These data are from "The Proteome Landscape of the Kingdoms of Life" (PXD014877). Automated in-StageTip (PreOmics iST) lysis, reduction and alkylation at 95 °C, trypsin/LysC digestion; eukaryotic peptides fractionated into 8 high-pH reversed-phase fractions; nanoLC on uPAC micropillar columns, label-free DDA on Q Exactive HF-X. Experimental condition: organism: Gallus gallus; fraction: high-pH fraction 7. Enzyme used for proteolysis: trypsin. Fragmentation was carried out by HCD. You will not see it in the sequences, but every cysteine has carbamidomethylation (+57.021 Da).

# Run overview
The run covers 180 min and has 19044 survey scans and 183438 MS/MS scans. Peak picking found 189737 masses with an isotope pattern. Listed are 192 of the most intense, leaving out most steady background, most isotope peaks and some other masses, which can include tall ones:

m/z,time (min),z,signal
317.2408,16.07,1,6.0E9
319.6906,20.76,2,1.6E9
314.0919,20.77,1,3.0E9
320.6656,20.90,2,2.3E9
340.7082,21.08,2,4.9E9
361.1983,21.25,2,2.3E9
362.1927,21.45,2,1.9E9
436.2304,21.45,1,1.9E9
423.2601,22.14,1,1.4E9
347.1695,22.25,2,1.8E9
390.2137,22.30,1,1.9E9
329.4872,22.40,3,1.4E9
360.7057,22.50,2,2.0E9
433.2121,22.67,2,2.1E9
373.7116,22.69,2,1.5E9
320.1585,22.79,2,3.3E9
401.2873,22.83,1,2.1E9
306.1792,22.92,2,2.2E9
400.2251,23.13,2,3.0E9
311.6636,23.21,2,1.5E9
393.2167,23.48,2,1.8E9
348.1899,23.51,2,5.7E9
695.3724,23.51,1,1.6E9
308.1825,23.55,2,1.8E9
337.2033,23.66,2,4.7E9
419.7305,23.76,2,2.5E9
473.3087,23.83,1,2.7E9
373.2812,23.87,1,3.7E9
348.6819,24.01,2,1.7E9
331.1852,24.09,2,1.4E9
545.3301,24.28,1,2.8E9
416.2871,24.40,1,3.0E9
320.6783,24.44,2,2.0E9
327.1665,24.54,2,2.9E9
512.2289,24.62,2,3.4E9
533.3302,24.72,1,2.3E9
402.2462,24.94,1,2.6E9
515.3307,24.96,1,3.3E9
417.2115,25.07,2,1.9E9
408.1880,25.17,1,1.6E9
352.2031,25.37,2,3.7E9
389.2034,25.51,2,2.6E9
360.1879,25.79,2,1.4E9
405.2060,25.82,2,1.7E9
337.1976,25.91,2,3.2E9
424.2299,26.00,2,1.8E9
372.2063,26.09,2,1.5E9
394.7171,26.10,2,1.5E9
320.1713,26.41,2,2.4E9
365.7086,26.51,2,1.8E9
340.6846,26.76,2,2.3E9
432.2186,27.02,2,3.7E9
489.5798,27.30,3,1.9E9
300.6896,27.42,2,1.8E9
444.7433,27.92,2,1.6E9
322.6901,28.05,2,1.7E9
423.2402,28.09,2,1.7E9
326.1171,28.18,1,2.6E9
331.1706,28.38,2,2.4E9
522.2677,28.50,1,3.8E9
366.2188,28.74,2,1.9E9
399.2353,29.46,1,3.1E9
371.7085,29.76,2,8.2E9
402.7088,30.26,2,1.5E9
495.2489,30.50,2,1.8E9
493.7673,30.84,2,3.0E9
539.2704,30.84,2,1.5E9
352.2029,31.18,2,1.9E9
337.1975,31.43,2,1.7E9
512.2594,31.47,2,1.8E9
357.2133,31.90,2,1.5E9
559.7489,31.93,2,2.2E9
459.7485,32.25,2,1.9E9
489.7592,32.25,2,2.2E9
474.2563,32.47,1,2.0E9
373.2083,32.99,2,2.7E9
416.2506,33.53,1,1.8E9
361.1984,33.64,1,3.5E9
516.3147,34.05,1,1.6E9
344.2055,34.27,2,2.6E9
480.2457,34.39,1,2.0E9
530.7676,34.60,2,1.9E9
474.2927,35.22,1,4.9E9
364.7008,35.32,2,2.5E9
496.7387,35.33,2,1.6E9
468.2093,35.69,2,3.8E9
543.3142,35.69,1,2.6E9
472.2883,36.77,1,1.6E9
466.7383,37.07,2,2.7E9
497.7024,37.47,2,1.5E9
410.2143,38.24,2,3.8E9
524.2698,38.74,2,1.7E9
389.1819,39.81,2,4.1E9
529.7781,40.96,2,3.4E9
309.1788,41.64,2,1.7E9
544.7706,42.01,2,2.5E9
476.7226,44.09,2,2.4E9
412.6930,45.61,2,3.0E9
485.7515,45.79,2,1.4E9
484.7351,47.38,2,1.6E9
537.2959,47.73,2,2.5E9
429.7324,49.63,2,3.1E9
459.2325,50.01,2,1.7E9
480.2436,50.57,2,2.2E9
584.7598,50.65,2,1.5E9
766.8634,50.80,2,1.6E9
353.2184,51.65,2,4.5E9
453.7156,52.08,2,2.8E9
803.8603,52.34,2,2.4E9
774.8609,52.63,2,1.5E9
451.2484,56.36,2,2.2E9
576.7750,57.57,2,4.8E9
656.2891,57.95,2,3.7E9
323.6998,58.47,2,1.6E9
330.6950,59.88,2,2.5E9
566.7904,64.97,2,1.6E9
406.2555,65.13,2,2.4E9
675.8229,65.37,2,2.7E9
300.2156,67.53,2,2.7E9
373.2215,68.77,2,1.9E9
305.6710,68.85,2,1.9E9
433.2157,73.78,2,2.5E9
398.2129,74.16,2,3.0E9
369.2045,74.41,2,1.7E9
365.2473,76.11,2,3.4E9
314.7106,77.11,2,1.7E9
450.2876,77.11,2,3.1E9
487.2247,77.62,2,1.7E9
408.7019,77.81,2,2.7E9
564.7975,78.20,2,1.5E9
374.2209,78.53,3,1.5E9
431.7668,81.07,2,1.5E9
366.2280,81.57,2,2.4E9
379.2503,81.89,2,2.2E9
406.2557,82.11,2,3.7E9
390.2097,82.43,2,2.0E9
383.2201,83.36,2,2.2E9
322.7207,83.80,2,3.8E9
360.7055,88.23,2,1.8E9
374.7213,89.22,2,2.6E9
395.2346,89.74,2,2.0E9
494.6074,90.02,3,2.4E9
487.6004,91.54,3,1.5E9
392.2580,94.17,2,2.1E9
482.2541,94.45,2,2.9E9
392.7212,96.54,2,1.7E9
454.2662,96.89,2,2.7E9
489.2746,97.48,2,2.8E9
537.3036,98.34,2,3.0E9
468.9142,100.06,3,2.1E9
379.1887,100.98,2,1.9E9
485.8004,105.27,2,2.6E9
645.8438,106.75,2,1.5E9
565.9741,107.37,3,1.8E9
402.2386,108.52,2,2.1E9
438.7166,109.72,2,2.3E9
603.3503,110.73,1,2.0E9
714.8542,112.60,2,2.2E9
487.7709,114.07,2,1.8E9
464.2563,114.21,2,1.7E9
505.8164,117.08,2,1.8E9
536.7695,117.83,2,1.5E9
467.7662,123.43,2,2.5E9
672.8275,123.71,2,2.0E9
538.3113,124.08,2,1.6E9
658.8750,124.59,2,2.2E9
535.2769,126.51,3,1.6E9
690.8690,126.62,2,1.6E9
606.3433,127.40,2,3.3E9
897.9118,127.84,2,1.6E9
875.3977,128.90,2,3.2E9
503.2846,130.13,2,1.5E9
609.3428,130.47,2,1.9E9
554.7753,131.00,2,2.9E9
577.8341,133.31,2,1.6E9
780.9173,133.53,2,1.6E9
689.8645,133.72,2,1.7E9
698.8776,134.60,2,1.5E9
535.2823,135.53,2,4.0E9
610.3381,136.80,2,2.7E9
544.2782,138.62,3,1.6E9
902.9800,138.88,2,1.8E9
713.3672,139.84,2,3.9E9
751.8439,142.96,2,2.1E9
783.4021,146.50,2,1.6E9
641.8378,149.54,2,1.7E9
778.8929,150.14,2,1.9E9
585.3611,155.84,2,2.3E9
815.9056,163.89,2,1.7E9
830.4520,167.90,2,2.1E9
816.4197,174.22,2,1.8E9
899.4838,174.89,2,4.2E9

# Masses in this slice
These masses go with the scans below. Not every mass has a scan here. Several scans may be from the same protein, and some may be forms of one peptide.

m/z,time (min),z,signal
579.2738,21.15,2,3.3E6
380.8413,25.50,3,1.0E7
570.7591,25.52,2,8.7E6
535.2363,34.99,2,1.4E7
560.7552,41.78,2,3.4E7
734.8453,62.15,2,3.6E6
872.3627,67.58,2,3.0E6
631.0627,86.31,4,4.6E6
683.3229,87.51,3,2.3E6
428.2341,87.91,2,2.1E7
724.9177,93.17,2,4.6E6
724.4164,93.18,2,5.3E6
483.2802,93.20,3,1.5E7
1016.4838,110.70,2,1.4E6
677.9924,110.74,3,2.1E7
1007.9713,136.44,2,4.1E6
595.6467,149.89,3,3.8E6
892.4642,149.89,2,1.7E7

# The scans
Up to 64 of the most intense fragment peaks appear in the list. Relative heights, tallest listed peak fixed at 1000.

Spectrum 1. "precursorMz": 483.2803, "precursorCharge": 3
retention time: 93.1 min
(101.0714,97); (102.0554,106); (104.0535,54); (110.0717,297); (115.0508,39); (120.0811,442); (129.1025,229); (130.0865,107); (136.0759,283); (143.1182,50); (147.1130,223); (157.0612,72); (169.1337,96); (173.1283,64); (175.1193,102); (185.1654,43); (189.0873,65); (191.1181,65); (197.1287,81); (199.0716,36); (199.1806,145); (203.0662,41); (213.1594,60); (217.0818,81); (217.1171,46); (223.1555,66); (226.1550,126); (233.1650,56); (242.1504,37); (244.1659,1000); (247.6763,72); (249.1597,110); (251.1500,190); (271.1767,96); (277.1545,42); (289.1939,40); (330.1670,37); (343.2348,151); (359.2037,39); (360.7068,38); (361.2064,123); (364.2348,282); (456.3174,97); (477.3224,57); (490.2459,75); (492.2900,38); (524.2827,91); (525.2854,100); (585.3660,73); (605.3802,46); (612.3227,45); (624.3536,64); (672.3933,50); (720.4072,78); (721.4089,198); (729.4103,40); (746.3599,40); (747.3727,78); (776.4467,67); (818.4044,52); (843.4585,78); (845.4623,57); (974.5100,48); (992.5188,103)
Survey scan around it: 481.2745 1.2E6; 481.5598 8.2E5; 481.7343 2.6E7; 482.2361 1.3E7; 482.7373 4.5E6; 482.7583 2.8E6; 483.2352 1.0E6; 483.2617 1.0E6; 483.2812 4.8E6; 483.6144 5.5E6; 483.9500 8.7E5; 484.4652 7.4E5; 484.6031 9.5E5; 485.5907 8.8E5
Proposed peptides:
  ILHLQGGGSEIVPK | 99%
Protein: Kinesin-like protein (KIF20A, A0A8V0Y8C8)
Identified fragments: {"y1": 147.1130, "y2": 244.1659, "y3": 343.2348, "y4": 456.3174, "y5": 585.3660, "y6": 672.3933, "y7": 729.4103, "y9": 843.4585, "b3": 364.2348, "b4": 477.3224, "b5": 605.3802, "b8": 776.4467, "b10": 992.5188, "y1-H2O": 129.1025, "y1-NH3": 130.0865, "y2-H2O": 226.1550, "b9-H2O": 845.4623, "b10-H2O": 974.5100, "a2": 199.1806, "internal GG": 115.0508, "internal VP-CO": 169.1337, "internal IV-CO": 185.1654, "internal SE-CO": 189.0873, "internal VP": 197.1287, "internal SE-H2O": 199.0716, "internal IV": 213.1594, "internal SE": 217.0818, "internal LH-CO": 223.1555, "internal LQ": 242.1504, "internal LH": 251.1500, "internal SEI": 330.1670, "internal LHLQ": 492.2900, "immonium Q": 101.0714, "immonium E": 102.0554, "immonium H": 110.0717}

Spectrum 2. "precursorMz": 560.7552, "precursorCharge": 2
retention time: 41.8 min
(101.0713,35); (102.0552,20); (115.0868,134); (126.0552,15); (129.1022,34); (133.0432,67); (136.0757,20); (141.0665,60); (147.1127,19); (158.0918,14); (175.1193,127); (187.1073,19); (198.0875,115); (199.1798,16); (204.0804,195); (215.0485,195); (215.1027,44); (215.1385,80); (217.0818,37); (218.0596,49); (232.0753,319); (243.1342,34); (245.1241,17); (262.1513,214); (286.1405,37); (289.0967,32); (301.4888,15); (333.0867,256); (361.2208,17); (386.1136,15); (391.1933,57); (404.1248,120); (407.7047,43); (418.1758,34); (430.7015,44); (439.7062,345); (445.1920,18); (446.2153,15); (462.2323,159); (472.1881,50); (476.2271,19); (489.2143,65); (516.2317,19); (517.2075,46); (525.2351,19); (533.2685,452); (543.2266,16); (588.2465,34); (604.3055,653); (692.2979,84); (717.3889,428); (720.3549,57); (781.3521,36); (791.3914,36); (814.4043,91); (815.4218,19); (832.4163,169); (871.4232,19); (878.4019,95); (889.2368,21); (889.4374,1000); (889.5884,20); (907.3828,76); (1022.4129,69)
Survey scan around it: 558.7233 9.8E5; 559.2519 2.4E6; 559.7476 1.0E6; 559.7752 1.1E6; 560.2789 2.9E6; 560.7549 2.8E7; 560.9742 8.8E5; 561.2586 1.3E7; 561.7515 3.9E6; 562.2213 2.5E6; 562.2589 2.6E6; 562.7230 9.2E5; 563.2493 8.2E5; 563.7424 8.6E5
Proposed peptides:
  ACGDLAAAESR | 99%
Protein: Nonsense-mediated mRNA decay factor SMG8 (GDPD1, A0A8V1AQ98)
Identified fragments: {"y1": 175.1193, "y2": 262.1513, "y3": 391.1933, "y4": 462.2323, "y5": 533.2685, "y6": 604.3055, "y7": 717.3889, "y8": 832.4163, "y9": 889.4374, "y10^2": 525.2351, "b2": 232.0753, "b3": 289.0967, "b4": 404.1248, "b5": 517.2075, "b6": 588.2465, "y1-NH3": 158.0918, "y2-NH3": 245.1241, "y8-H2O": 814.4043, "y8-H2O^2": 407.7047, "y9-H2O": 871.4232, "b4-H2O": 386.1136, "a2": 204.0804, "a5": 489.2143, "internal ES": 217.0818, "internal CG": 218.0596, "internal GDL": 286.1405, "internal CGD": 333.0867, "immonium E": 102.0552, "immonium C(cam)": 133.0432}

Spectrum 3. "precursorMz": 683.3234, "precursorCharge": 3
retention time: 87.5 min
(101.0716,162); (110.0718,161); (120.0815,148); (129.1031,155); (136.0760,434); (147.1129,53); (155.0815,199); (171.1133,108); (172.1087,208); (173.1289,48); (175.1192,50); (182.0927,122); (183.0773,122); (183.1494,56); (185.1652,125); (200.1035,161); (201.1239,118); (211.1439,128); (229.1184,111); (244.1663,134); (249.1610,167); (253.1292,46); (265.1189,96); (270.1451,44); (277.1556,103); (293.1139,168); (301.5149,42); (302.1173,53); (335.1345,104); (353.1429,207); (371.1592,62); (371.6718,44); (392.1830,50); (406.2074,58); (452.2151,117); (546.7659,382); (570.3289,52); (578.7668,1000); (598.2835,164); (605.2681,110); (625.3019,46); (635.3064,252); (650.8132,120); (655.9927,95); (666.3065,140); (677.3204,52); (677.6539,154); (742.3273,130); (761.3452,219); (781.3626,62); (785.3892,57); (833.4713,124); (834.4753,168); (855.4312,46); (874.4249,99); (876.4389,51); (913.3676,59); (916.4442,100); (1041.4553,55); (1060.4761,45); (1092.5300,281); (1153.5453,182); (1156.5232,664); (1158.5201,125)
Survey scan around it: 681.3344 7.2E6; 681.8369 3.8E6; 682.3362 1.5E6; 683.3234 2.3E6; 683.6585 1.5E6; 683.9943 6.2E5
Proposed peptides:
  QASTVEYLPGM(ox)LHSNCPK | 99%
Protein: Nonsense-mediated mRNA decay factor SMG8 (GDPD1, A0A8V1AQ98)
Identified fragments: {"y1": 147.1129, "y2": 244.1663, "y5": 605.2681, "y6": 742.3273, "y6^2": 371.6718, "y7": 855.4312, "y10": 1156.5232, "y10^2": 578.7668, "y11^2": 635.3064, "y13^2": 781.3626, "b2": 200.1035, "y1-H2O": 129.1031, "y9-H2O": 1041.4553, "y10-CH4SO": 1092.5300, "y10-CH4SO^2": 546.7659, "b2-H2O": 182.0927, "b2-NH3": 183.0773, "b4-NH3": 371.1592, "b6-H2O": 598.2835, "b7-H2O": 761.3452, "b8-H2O": 874.4249, "a1": 101.0716, "a2": 172.1087, "parent-H2O^3": 677.3204, "parent-NH3^3": 677.6539, "internal PG": 155.0815, "internal TV-CO": 173.1289, "internal LP-CO": 183.1494, "internal TV": 201.1239, "internal LP": 211.1439, "internal VE": 229.1184, "internal YL-CO": 249.1610, "internal EY-CO": 265.1189, "internal YL": 277.1556, "internal EY": 293.1139, "internal PGM(ox)": 302.1173, "internal VEY": 392.1830, "immonium H": 110.0718, "immonium Y": 136.0760}

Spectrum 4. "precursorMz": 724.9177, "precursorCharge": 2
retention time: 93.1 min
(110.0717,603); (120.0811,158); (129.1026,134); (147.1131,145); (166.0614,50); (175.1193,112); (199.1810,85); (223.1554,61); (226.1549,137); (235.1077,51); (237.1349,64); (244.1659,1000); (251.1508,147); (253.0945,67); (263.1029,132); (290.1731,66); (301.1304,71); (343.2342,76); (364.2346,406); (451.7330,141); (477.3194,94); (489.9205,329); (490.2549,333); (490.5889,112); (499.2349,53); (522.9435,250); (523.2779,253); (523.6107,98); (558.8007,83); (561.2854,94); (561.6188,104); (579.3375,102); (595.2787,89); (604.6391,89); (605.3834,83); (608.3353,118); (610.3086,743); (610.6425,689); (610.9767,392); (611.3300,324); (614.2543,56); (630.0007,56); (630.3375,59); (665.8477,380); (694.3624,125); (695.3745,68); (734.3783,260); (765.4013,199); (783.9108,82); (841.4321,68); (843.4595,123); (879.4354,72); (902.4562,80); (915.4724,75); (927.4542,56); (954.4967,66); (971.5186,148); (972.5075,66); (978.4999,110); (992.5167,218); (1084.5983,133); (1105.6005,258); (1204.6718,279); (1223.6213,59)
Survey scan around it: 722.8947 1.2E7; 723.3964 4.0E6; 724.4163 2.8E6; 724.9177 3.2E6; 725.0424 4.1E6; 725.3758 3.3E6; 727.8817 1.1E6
Proposed peptides:
  ILHLQGGGSEIVPK as its M+1 isotope | 99%
Protein: Kinesin-like protein (KIF20A, A0A8V0Y8C8)
Identified fragments: {"y1": 147.1131, "y2": 244.1659, "y3": 343.2342, "y9": 843.4595, "y10": 971.5186, "y11": 1084.5983, "y12^2": 611.3300, "b3": 364.2346, "b4": 477.3194, "b5": 605.3834, "b10": 992.5167, "b11": 1105.6005, "b12": 1204.6718, "y1-H2O": 129.1026, "y2-H2O": 226.1549, "y10-NH3": 954.4967, "a2": 199.1810, "immonium H": 110.0717}

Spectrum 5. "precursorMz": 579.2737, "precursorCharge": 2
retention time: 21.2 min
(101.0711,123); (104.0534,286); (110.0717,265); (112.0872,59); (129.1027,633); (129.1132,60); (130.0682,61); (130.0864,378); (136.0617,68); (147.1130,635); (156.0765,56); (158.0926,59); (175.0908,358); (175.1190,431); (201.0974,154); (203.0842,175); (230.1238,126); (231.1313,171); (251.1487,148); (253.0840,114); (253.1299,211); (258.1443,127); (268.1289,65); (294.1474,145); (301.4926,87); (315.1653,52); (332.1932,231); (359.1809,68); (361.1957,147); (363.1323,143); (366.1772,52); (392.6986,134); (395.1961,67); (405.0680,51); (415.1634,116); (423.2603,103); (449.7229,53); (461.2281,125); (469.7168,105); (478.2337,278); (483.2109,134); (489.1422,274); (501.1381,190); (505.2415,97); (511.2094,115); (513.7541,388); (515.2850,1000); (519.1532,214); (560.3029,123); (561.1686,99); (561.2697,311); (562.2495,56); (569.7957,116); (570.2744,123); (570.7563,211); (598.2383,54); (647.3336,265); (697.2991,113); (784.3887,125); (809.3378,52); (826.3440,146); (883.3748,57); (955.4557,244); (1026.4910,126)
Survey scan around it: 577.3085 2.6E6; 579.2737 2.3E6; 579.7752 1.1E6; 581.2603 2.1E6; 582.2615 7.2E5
Proposed peptides:
  MAGNHSVEGQK | 99%
Protein: AVL9 cell migration associated (AVL9, A0A8V0ZAB7)
Identified fragments: {"y1": 147.1130, "y3": 332.1932, "y4": 461.2281, "y5": 560.3029, "y6": 647.3336, "y7": 784.3887, "y7^2": 392.6986, "y8^2": 449.7229, "y9": 955.4557, "y9^2": 478.2337, "y10": 1026.4910, "y10^2": 513.7541, "b2": 203.0842, "b5": 511.2094, "b6": 598.2383, "b7": 697.2991, "b8": 826.3440, "b9": 883.3748, "y1-H2O": 129.1027, "y1-NH3": 130.0864, "y2-NH3": 258.1443, "y3-NH3": 315.1653, "y9-NH3^2": 469.7168, "y10-NH3^2": 505.2415, "b8-NH3": 809.3378, "a2": 175.0908, "a5": 483.2109, "parent-H2O^2": 570.2744, "parent-NH3^2": 570.7563, "immonium Q": 101.0711, "immonium M": 104.0534, "immonium H": 110.0717}

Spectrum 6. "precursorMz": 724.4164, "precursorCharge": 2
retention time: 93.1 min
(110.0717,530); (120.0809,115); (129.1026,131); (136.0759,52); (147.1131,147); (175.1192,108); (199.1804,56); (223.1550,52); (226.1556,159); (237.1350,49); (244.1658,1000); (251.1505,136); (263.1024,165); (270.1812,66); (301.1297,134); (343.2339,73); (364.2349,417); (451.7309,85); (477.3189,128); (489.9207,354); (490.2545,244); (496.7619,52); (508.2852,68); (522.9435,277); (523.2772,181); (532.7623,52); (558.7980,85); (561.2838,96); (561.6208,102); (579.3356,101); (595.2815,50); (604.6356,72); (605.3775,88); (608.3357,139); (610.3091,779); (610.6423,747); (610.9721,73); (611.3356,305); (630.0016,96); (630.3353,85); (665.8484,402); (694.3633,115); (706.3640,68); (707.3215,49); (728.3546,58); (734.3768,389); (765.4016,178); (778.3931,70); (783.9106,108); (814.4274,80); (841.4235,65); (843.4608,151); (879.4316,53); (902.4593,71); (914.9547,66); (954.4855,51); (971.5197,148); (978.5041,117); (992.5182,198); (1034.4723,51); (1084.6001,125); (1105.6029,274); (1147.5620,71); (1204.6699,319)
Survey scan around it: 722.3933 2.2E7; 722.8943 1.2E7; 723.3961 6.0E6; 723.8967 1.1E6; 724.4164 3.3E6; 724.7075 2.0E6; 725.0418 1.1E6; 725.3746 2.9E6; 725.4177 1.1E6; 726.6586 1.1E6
Same neutral mass as scan 1, at another charge and at about the same time. The peaks in common include that scan's b3, b4, b5, b10, y1, y2, y3 and y9.
Proposed peptides:
  ILHLQGGGSEIVPK | 99%
Protein: Kinesin-like protein (KIF20A, A0A8V0Y8C8)
Identified fragments: {"y1": 147.1131, "y2": 244.1658, "y3": 343.2339, "y9": 843.4608, "y10": 971.5197, "y11": 1084.6001, "y12^2": 611.3356, "b3": 364.2349, "b4": 477.3189, "b5": 605.3775, "b10": 992.5182, "b10^2": 496.7619, "b11": 1105.6029, "b12": 1204.6699, "y1-H2O": 129.1026, "y2-H2O": 226.1556, "y10-NH3": 954.4855, "a2": 199.1804, "immonium H": 110.0717}

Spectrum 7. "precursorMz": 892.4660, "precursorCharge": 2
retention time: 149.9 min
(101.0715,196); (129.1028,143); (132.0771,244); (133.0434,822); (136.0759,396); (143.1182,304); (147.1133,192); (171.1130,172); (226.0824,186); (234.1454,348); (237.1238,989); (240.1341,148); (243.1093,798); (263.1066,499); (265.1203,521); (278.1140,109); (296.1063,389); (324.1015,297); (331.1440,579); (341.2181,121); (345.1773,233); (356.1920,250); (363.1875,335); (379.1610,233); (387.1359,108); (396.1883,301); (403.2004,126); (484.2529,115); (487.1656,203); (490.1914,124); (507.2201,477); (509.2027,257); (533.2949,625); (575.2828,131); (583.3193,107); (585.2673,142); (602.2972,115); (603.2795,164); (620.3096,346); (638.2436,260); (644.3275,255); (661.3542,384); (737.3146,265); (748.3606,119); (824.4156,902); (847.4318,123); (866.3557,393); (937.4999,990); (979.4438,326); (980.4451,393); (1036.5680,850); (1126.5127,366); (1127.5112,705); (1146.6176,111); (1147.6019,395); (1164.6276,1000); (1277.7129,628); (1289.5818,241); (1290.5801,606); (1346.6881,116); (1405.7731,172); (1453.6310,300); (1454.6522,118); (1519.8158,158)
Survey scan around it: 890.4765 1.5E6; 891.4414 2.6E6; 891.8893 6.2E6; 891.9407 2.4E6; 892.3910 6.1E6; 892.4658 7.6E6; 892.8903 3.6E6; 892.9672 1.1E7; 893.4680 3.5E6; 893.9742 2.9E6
Proposed peptides:
  TYNQLQVLYQGIESK | 99%
Protein: Splicing factor Cactin (CACTIN, A0A8V1A7E7)
Identified fragments: {"y1": 147.1133, "y2": 234.1454, "y3": 363.1875, "y5": 533.2949, "y6": 661.3542, "y7": 824.4156, "y8": 937.4999, "y9": 1036.5680, "y10": 1164.6276, "y11": 1277.7129, "y12": 1405.7731, "y13": 1519.8158, "b2": 265.1203, "b3": 379.1610, "b4": 507.2201, "b5": 620.3096, "b6": 748.3606, "b7": 847.4318, "y1-H2O": 129.1028, "y3-H2O": 345.1773, "y6-NH3": 644.3275, "y10-H2O": 1146.6176, "y10-NH3": 1147.6019, "b4-NH3": 490.1914, "b5-H2O": 602.2972, "b5-NH3": 603.2795, "a2": 237.1238, "internal NQ": 243.1093, "internal YN": 278.1140, "internal LQV": 341.2181, "internal NQL": 356.1920, "internal NQLQ": 484.2529, "immonium Q": 101.0715, "immonium Y": 136.0759}
Likely also present: GICYYFIEVECSDK [z=2] - b2 171.1130, b3 331.1440, y4 509.2027, y5 638.2436, y6 737.3146, y7 866.3557, y8 979.4438, y9 1126.5127, y10 1289.5818

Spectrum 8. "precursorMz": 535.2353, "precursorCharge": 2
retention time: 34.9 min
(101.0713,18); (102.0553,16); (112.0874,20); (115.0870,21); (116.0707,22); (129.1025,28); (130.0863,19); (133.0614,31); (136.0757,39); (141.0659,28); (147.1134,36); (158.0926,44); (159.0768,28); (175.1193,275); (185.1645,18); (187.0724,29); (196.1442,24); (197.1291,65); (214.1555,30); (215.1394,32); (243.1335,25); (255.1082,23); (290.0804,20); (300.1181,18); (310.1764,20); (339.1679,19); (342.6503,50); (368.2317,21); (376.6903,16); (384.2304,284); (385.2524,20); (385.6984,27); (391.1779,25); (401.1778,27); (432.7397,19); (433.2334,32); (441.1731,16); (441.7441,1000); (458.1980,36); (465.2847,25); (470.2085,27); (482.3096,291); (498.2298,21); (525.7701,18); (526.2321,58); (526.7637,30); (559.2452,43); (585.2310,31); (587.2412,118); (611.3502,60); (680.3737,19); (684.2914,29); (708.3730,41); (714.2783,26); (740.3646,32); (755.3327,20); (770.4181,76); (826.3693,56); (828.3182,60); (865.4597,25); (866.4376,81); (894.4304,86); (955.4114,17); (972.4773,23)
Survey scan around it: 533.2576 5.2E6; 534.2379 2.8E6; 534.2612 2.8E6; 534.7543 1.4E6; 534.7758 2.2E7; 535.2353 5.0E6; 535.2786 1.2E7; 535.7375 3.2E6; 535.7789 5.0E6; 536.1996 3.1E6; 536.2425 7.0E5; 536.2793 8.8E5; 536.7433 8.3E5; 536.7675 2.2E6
Proposed peptides:
  QLNEDCYK | 90%
Protein: Nonsense-mediated mRNA decay factor SMG8 (GDPD1, A0A8V1AQ98)
Identified fragments: {"y1": 147.1134, "y2": 310.1764, "y3": 470.2085, "y4": 585.2310, "y5": 714.2783, "y6": 828.3182, "y1-H2O": 129.1025, "y1-NH3": 130.0863, "b3-NH3": 339.1679, "a1": 101.0713, "a2": 214.1555, "parent-H2O^2": 526.2321, "immonium E": 102.0553, "immonium Y": 136.0757}

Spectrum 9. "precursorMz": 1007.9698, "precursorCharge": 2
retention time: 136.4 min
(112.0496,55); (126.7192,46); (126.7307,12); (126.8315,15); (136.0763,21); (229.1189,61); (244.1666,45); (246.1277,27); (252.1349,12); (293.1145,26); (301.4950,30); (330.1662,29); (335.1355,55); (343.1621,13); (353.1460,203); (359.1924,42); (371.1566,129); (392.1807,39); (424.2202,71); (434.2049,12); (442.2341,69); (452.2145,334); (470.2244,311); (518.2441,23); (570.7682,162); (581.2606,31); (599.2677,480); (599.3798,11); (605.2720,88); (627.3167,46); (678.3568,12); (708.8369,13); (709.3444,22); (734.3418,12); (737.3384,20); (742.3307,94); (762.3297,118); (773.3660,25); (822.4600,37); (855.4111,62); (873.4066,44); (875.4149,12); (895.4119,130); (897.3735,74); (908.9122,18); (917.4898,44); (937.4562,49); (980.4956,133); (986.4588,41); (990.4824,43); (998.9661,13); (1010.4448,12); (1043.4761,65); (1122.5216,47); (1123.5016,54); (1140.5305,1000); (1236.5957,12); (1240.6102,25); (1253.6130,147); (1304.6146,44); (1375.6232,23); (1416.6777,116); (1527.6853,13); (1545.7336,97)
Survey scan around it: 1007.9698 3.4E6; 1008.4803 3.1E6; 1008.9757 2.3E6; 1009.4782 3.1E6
Compared with scan 3, the neutral mass is about 33.02 Da lighter. Recurring here: scan 3's y2, y5, y6 and y7.
Proposed peptides:
  (pyro)-QASTVEYLPGMLHSNCPK | 99%
Protein: Nonsense-mediated mRNA decay factor SMG8 (GDPD1, A0A8V1AQ98)
Identified fragments: {"y2": 244.1666, "y4": 518.2441, "y5": 605.2720, "y6": 742.3307, "y7": 855.4111, "y8": 986.4588, "y9": 1043.4761, "y10": 1140.5305, "y10^2": 570.7682, "y11": 1253.6130, "y11^2": 627.3167, "y12": 1416.6777, "y12^2": 708.8369, "y13": 1545.7336, "y13^2": 773.3660, "b4": 371.1566, "b5": 470.2244, "b6": 599.2677, "b7": 762.3297, "b8": 875.4149, "y10-H2O": 1122.5216, "y10-NH3": 1123.5016, "y11-NH3": 1236.5957, "b4-H2O": 353.1460, "b5-H2O": 452.2145, "b6-H2O": 581.2606, "a4": 343.1621, "parent-H2O^2": 998.9661, "internal VE": 229.1189, "internal EY": 293.1145, "internal TVE": 330.1662, "internal ASTV": 359.1924, "internal VEY": 392.1807, "immonium Y": 136.0763, "y12^2+i": 709.3444}

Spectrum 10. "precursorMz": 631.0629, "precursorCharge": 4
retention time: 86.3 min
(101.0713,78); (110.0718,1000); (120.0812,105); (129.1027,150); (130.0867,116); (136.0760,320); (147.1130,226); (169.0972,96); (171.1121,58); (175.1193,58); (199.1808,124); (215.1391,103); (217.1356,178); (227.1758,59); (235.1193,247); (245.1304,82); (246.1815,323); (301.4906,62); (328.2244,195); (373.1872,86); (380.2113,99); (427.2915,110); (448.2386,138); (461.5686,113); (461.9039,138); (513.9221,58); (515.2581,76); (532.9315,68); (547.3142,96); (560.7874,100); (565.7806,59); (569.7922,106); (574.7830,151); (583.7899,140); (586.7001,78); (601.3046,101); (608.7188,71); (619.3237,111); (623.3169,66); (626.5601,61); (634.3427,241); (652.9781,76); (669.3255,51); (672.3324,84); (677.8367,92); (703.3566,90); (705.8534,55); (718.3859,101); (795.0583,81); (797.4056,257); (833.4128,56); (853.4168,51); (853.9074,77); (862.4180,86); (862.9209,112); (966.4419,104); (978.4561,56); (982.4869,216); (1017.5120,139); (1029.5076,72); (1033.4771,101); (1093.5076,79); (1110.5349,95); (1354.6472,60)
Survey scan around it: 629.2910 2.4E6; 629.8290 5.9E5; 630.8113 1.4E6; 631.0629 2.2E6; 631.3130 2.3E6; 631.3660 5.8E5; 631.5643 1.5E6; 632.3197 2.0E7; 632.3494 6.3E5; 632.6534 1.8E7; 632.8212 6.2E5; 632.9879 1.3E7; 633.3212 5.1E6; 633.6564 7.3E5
Proposed peptides:
  HPALAEVHSSHPFQGQYSVSDVK as its M+1 isotope | 99%
Protein: AVL9 cell migration associated (AVL9, A0A8V0ZAB7)
Identified fragments: {"y1": 147.1130, "y2": 246.1815, "y4": 448.2386, "y5": 547.3142, "y6": 634.3427, "y7": 797.4056, "y9": 982.4869, "y10": 1110.5349, "y12": 1354.6472, "y12^2": 677.8367, "y15^2": 833.4128, "y22^3": 795.0583, "b2": 235.1193, "b6": 619.3237, "b7": 718.3859, "b10": 1029.5076, "b10^2": 515.2581, "b11^2": 583.7899, "b13^2": 705.8534, "b16^2": 862.4180, "y1-H2O": 129.1027, "y1-NH3": 130.0867, "y10-NH3": 1093.5076, "y12-NH3^2": 669.3255, "b6-H2O": 601.3046, "b11-H2O^2": 574.7830, "b12-H2O^2": 623.3169, "b16-H2O^2": 853.4168, "b16-NH3^2": 853.9074, "b18-H2O^2": 978.4561, "parent-NH3^4": 626.5601, "internal PA": 169.0972, "internal PF-CO": 217.1356, "internal PF": 245.1304, "internal PFQ": 373.1872, "immonium Q": 101.0713, "immonium H": 110.0718, "immonium F": 120.0812, "immonium Y": 136.0760, "b16^2+i": 862.9209}

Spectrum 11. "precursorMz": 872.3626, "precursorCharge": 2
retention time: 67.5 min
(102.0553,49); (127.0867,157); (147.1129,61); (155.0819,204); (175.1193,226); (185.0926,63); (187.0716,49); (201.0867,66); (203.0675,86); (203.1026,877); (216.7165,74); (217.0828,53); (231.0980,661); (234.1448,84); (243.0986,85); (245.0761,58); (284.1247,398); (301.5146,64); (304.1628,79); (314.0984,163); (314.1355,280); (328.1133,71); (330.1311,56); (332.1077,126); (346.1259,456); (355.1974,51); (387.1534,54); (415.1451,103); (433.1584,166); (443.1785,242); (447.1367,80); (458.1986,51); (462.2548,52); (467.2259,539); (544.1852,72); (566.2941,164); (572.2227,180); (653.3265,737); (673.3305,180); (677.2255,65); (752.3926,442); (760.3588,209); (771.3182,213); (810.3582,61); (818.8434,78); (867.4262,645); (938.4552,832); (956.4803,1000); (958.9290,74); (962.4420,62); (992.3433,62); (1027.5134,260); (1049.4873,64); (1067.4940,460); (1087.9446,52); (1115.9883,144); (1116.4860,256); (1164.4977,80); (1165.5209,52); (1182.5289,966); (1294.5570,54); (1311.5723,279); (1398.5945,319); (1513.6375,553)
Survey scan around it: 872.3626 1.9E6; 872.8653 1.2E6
Proposed peptides:
  TEDSEDEADVSVYER | 99%
Protein: Kinesin-like protein (KIF20A, A0A8V0Y8C8)
Identified fragments: {"y1": 175.1193, "y2": 304.1628, "y3": 467.2259, "y4": 566.2941, "y5": 653.3265, "y6": 752.3926, "y7": 867.4262, "y8": 938.4552, "y9": 1067.4940, "y10": 1182.5289, "y11": 1311.5723, "y12": 1398.5945, "y13": 1513.6375, "b2": 231.0980, "b3": 346.1259, "b4": 433.1584, "b6": 677.2255, "b9": 992.3433, "y9-H2O": 1049.4873, "y11-NH3": 1294.5570, "b3-H2O": 328.1133, "b4-H2O": 415.1451, "b5-H2O": 544.1852, "a2": 203.1026, "internal AD": 187.0716, "internal EA": 201.0867, "internal DS": 203.0675, "internal SE": 217.0828, "internal ED": 245.0761, "internal EDS-H2O": 314.0984, "internal EDS": 332.1077, "internal DSED": 447.1367, "immonium E": 102.0553}

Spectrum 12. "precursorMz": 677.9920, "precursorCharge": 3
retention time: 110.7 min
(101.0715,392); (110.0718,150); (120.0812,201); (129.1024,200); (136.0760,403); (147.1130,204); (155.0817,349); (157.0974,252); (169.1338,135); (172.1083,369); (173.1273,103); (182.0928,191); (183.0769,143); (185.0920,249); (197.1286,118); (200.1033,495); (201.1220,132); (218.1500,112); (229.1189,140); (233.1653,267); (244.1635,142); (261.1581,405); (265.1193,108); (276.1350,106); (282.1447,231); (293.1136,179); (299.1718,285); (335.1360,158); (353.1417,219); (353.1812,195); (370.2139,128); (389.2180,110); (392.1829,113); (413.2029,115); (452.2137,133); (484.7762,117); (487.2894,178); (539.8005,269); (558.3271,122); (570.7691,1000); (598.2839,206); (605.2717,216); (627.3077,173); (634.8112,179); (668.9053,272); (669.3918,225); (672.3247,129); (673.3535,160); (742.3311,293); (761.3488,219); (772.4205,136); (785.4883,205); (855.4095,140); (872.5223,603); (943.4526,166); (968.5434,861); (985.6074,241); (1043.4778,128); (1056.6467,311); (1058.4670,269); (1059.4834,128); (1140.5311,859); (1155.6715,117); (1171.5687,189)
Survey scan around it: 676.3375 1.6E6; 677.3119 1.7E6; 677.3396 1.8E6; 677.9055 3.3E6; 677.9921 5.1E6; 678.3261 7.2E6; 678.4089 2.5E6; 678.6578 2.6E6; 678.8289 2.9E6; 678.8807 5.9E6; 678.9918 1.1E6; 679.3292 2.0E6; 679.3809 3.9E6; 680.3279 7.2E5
Relative to scan 3, this peptide measures about 15.99 Da lighter. Shared peaks include that scan's b2, y1, y2, y5 and y6. Moved by the same mass, divided by the ion's charge: that scan's y10 to 1140.5311, y10^2 to 570.7691, y11^2 to 627.3077.
Proposed peptides:
  QASTVEYLPGMLHSNCPK | 99%
Protein: Nonsense-mediated mRNA decay factor SMG8 (GDPD1, A0A8V1AQ98)
Identified fragments: {"y1": 147.1130, "y2": 244.1635, "y5": 605.2717, "y6": 742.3311, "y7": 855.4095, "y9": 1043.4778, "y10": 1140.5311, "y10^2": 570.7691, "y11^2": 627.3077, "b2": 200.1033, "y1-H2O": 129.1024, "y17-H2O^2": 943.4526, "b2-H2O": 182.0928, "b2-NH3": 183.0769, "b6-H2O": 598.2839, "b7-H2O": 761.3488, "a1": 101.0715, "a2": 172.1083, "internal VEY": 392.1829, "immonium H": 110.0718, "immonium Y": 136.0760}

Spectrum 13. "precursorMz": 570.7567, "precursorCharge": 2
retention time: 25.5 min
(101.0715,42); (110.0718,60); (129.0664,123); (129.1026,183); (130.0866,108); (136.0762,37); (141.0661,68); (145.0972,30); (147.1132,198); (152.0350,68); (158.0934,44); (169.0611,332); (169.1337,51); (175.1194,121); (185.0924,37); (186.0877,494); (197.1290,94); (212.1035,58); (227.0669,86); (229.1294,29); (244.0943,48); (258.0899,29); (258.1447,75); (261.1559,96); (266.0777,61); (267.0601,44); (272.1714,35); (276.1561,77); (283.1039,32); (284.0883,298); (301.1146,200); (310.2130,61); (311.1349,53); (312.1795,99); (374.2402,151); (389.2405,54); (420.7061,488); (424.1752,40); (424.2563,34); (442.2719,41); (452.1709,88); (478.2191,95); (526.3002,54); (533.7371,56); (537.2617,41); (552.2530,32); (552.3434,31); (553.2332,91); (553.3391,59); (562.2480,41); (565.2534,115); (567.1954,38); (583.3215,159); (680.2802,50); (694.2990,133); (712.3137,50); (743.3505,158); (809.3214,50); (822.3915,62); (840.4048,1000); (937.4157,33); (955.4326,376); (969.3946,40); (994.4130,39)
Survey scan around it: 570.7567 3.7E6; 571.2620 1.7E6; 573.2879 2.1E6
Proposed peptides:
  GQDPCGHLEK | 99%
Protein: Nonsense-mediated mRNA decay factor SMG8 (GDPD1, A0A8V1AQ98)
Identified fragments: {"y1": 147.1132, "y2": 276.1561, "y3": 389.2405, "y4": 526.3002, "y5": 583.3215, "y6": 743.3505, "y7": 840.4048, "y7^2": 420.7061, "y8": 955.4326, "y8^2": 478.2191, "b2": 186.0877, "b3": 301.1146, "b9": 994.4130, "y1-H2O": 129.1026, "y1-NH3": 130.0866, "y2-H2O": 258.1447, "y7-H2O": 822.3915, "y8-H2O": 937.4157, "y9-NH3^2": 533.7371, "b2-NH3": 169.0611, "b3-H2O": 283.1039, "b3-NH3": 284.0883, "a2": 158.0934, "parent-NH3^2": 562.2480, "internal QD": 244.0943, "internal PC": 258.0899, "internal PCGH": 452.1709, "internal PCGHL": 565.2534, "internal PCGHLE": 694.2990, "immonium Q": 101.0715, "immonium H": 110.0718}

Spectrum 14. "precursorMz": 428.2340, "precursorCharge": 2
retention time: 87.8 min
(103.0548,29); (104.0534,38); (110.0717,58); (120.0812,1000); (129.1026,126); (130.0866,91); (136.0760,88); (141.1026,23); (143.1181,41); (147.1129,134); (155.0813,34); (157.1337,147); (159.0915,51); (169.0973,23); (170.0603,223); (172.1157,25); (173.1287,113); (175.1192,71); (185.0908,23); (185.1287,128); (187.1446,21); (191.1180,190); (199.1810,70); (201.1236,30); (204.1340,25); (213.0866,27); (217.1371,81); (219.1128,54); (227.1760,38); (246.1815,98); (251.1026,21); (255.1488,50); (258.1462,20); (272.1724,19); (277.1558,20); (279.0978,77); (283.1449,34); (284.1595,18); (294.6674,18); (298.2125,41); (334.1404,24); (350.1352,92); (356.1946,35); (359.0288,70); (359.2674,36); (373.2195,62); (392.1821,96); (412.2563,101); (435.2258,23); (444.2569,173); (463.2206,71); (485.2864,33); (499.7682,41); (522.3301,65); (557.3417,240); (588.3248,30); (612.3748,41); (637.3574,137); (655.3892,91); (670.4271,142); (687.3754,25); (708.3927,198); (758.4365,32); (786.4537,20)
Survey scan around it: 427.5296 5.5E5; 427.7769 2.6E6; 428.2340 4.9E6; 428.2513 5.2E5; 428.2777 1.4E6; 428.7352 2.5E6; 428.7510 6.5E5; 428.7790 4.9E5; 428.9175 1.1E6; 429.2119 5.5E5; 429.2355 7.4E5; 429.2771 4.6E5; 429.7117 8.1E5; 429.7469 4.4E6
Proposed peptides:
  FADYLVK | 95%
Protein: AVL9 cell migration associated (AVL9, A0A8V0ZAB7)
Identified fragments: {"y1": 147.1129, "y2": 246.1815, "y3": 359.2674, "y4": 522.3301, "y5": 637.3574, "y6": 708.3927, "b2": 219.1128, "b3": 334.1404, "y1-H2O": 129.1026, "y1-NH3": 130.0866, "a2": 191.1180, "internal ADY": 350.1352, "internal DYL": 392.1821, "internal ADYL": 463.2206, "immonium F": 120.0812, "immonium Y": 136.0760}

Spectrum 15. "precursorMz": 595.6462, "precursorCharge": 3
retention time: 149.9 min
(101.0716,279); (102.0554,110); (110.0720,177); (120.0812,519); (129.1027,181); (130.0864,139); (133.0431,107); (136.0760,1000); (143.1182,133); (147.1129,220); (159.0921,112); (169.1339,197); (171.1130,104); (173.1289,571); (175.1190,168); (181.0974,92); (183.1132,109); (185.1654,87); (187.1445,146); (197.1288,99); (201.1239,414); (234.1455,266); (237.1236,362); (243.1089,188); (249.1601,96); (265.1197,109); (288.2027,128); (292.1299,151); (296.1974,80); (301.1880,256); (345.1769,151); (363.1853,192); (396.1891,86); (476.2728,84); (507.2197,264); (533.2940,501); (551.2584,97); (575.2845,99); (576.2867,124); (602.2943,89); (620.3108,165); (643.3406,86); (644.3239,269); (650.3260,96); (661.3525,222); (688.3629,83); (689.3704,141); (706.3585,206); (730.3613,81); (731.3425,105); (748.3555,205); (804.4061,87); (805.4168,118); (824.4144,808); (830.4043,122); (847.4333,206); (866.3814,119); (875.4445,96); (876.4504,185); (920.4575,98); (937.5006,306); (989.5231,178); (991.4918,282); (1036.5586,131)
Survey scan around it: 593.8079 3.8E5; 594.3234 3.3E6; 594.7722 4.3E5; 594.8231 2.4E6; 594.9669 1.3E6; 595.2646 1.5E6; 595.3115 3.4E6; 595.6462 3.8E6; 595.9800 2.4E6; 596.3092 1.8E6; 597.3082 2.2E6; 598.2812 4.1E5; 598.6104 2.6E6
Proposed peptides:
  TYNQLQVLYQGIESK as its M+1 isotope | 99%
Protein: Splicing factor Cactin (CACTIN, A0A8V1A7E7)
Identified fragments: {"y1": 147.1129, "y2": 234.1455, "y3": 363.1853, "y4": 476.2728, "y5": 533.2940, "y6": 661.3525, "y7": 824.4144, "y8": 937.5006, "y9": 1036.5586, "b2": 265.1197, "b4": 507.2197, "b5": 620.3108, "b6": 748.3555, "b7": 847.4333, "y1-H2O": 129.1027, "y1-NH3": 130.0864, "y3-H2O": 345.1769, "y6-H2O": 643.3406, "y6-NH3": 644.3239, "b5-H2O": 602.2943, "b6-H2O": 730.3613, "b6-NH3": 731.3425, "b7-NH3": 830.4043, "a2": 237.1236, "internal GI-CO": 143.1182, "internal GI": 171.1130, "internal NQ": 243.1089, "internal YQ": 292.1299, "immonium Q": 101.0716, "immonium E": 102.0554, "immonium Y": 136.0760}

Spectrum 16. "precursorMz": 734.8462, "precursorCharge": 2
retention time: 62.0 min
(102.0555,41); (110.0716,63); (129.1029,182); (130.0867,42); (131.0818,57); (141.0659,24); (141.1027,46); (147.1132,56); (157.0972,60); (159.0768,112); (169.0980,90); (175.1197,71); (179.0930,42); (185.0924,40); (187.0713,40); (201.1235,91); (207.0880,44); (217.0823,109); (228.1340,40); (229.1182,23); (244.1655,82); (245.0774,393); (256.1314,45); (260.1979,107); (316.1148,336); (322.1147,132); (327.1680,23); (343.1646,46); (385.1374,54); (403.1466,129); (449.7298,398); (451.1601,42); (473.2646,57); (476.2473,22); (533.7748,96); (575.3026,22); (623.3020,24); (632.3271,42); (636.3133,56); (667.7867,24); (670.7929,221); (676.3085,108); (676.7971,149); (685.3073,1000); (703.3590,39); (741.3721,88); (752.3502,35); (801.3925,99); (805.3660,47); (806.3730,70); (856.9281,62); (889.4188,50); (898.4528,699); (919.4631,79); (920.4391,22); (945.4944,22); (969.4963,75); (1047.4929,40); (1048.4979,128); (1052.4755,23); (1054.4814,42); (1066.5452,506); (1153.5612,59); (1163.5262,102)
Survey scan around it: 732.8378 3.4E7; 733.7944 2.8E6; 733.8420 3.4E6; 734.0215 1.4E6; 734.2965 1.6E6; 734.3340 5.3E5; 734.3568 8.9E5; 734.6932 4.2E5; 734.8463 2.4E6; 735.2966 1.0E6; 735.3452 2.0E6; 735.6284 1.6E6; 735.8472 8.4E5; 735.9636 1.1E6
Proposed peptides:
  DEASPAPPEGEIEK | 98%
Protein: Nonsense-mediated mRNA decay factor SMG8 (GDPD1, A0A8V1AQ98)
Identified fragments: {"y1": 147.1132, "y5": 575.3026, "y7": 801.3925, "y8": 898.4528, "y8^2": 449.7298, "y9": 969.4963, "y10": 1066.5452, "y10^2": 533.7748, "b2": 245.0774, "b3": 316.1148, "b4": 403.1466, "y1-H2O": 129.1029, "y1-NH3": 130.0867, "y9-H2O^2": 476.2473, "b4-H2O": 385.1374, "a2": 217.0823, "internal AS-CO": 131.0818, "internal AS-H2O": 141.0659, "internal PA-CO": 141.1027, "internal SP-CO": 157.0972, "internal AS": 159.0768, "internal PA": 169.0980, "internal SP": 185.0924, "internal EG": 187.0713, "internal ASP": 256.1314, "internal ASPA": 327.1680, "internal PPEGEI": 623.3020, "immonium E": 102.0555}

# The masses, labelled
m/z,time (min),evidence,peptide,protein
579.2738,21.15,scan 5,MAGNHSVEGQK,AVL9
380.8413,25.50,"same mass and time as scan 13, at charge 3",GQDPCGHLEK,GDPD1
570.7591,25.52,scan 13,GQDPCGHLEK,GDPD1
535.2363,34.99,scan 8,QLNEDCYK,GDPD1
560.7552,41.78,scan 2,ACGDLAAAESR,GDPD1
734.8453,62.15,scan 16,DEASPAPPEGEIEK,GDPD1
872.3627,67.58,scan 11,TEDSEDEADVSVYER,KIF20A
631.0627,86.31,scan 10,HPALAEVHSSHPFQGQYSVSDVK as its M+1 isotope,AVL9
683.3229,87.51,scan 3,QASTVEYLPGM(ox)LHSNCPK,GDPD1
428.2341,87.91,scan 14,FADYLVK,AVL9
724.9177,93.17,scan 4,ILHLQGGGSEIVPK as its M+1 isotope,KIF20A
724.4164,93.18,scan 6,ILHLQGGGSEIVPK,KIF20A
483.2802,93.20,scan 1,ILHLQGGGSEIVPK,KIF20A
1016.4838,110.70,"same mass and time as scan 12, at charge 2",QASTVEYLPGMLHSNCPK,GDPD1
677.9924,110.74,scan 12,QASTVEYLPGMLHSNCPK,GDPD1
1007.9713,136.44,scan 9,(pyro)-QASTVEYLPGMLHSNCPK,GDPD1
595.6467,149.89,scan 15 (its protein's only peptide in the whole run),TYNQLQVLYQGIESK as its M+1 isotope,CACTIN (rests on one peptide)
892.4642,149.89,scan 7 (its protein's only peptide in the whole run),TYNQLQVLYQGIESK,CACTIN (rests on one peptide)

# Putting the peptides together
- Scans 1, 4, 6 and 11: 2 peptides of Kinesin-like protein (KIF20A, A0A8V0Y8C8). These scans cover residues 423-436 and 581-595 of its 910 residues.
- Scans 2, 3, 8, 9, 12, 13 and 16: 5 peptides of Nonsense-mediated mRNA decay factor SMG8 (GDPD1, A0A8V1AQ98). These scans cover residues 117-127, 239-248, 512-519, 627-640 and 703-720 of its 970 residues.
- Scans 5, 10 and 14: 3 peptides of AVL9 cell migration associated (AVL9, A0A8V0ZAB7). These scans cover residues 283-293, 479-485 and 557-579 of its 644 residues.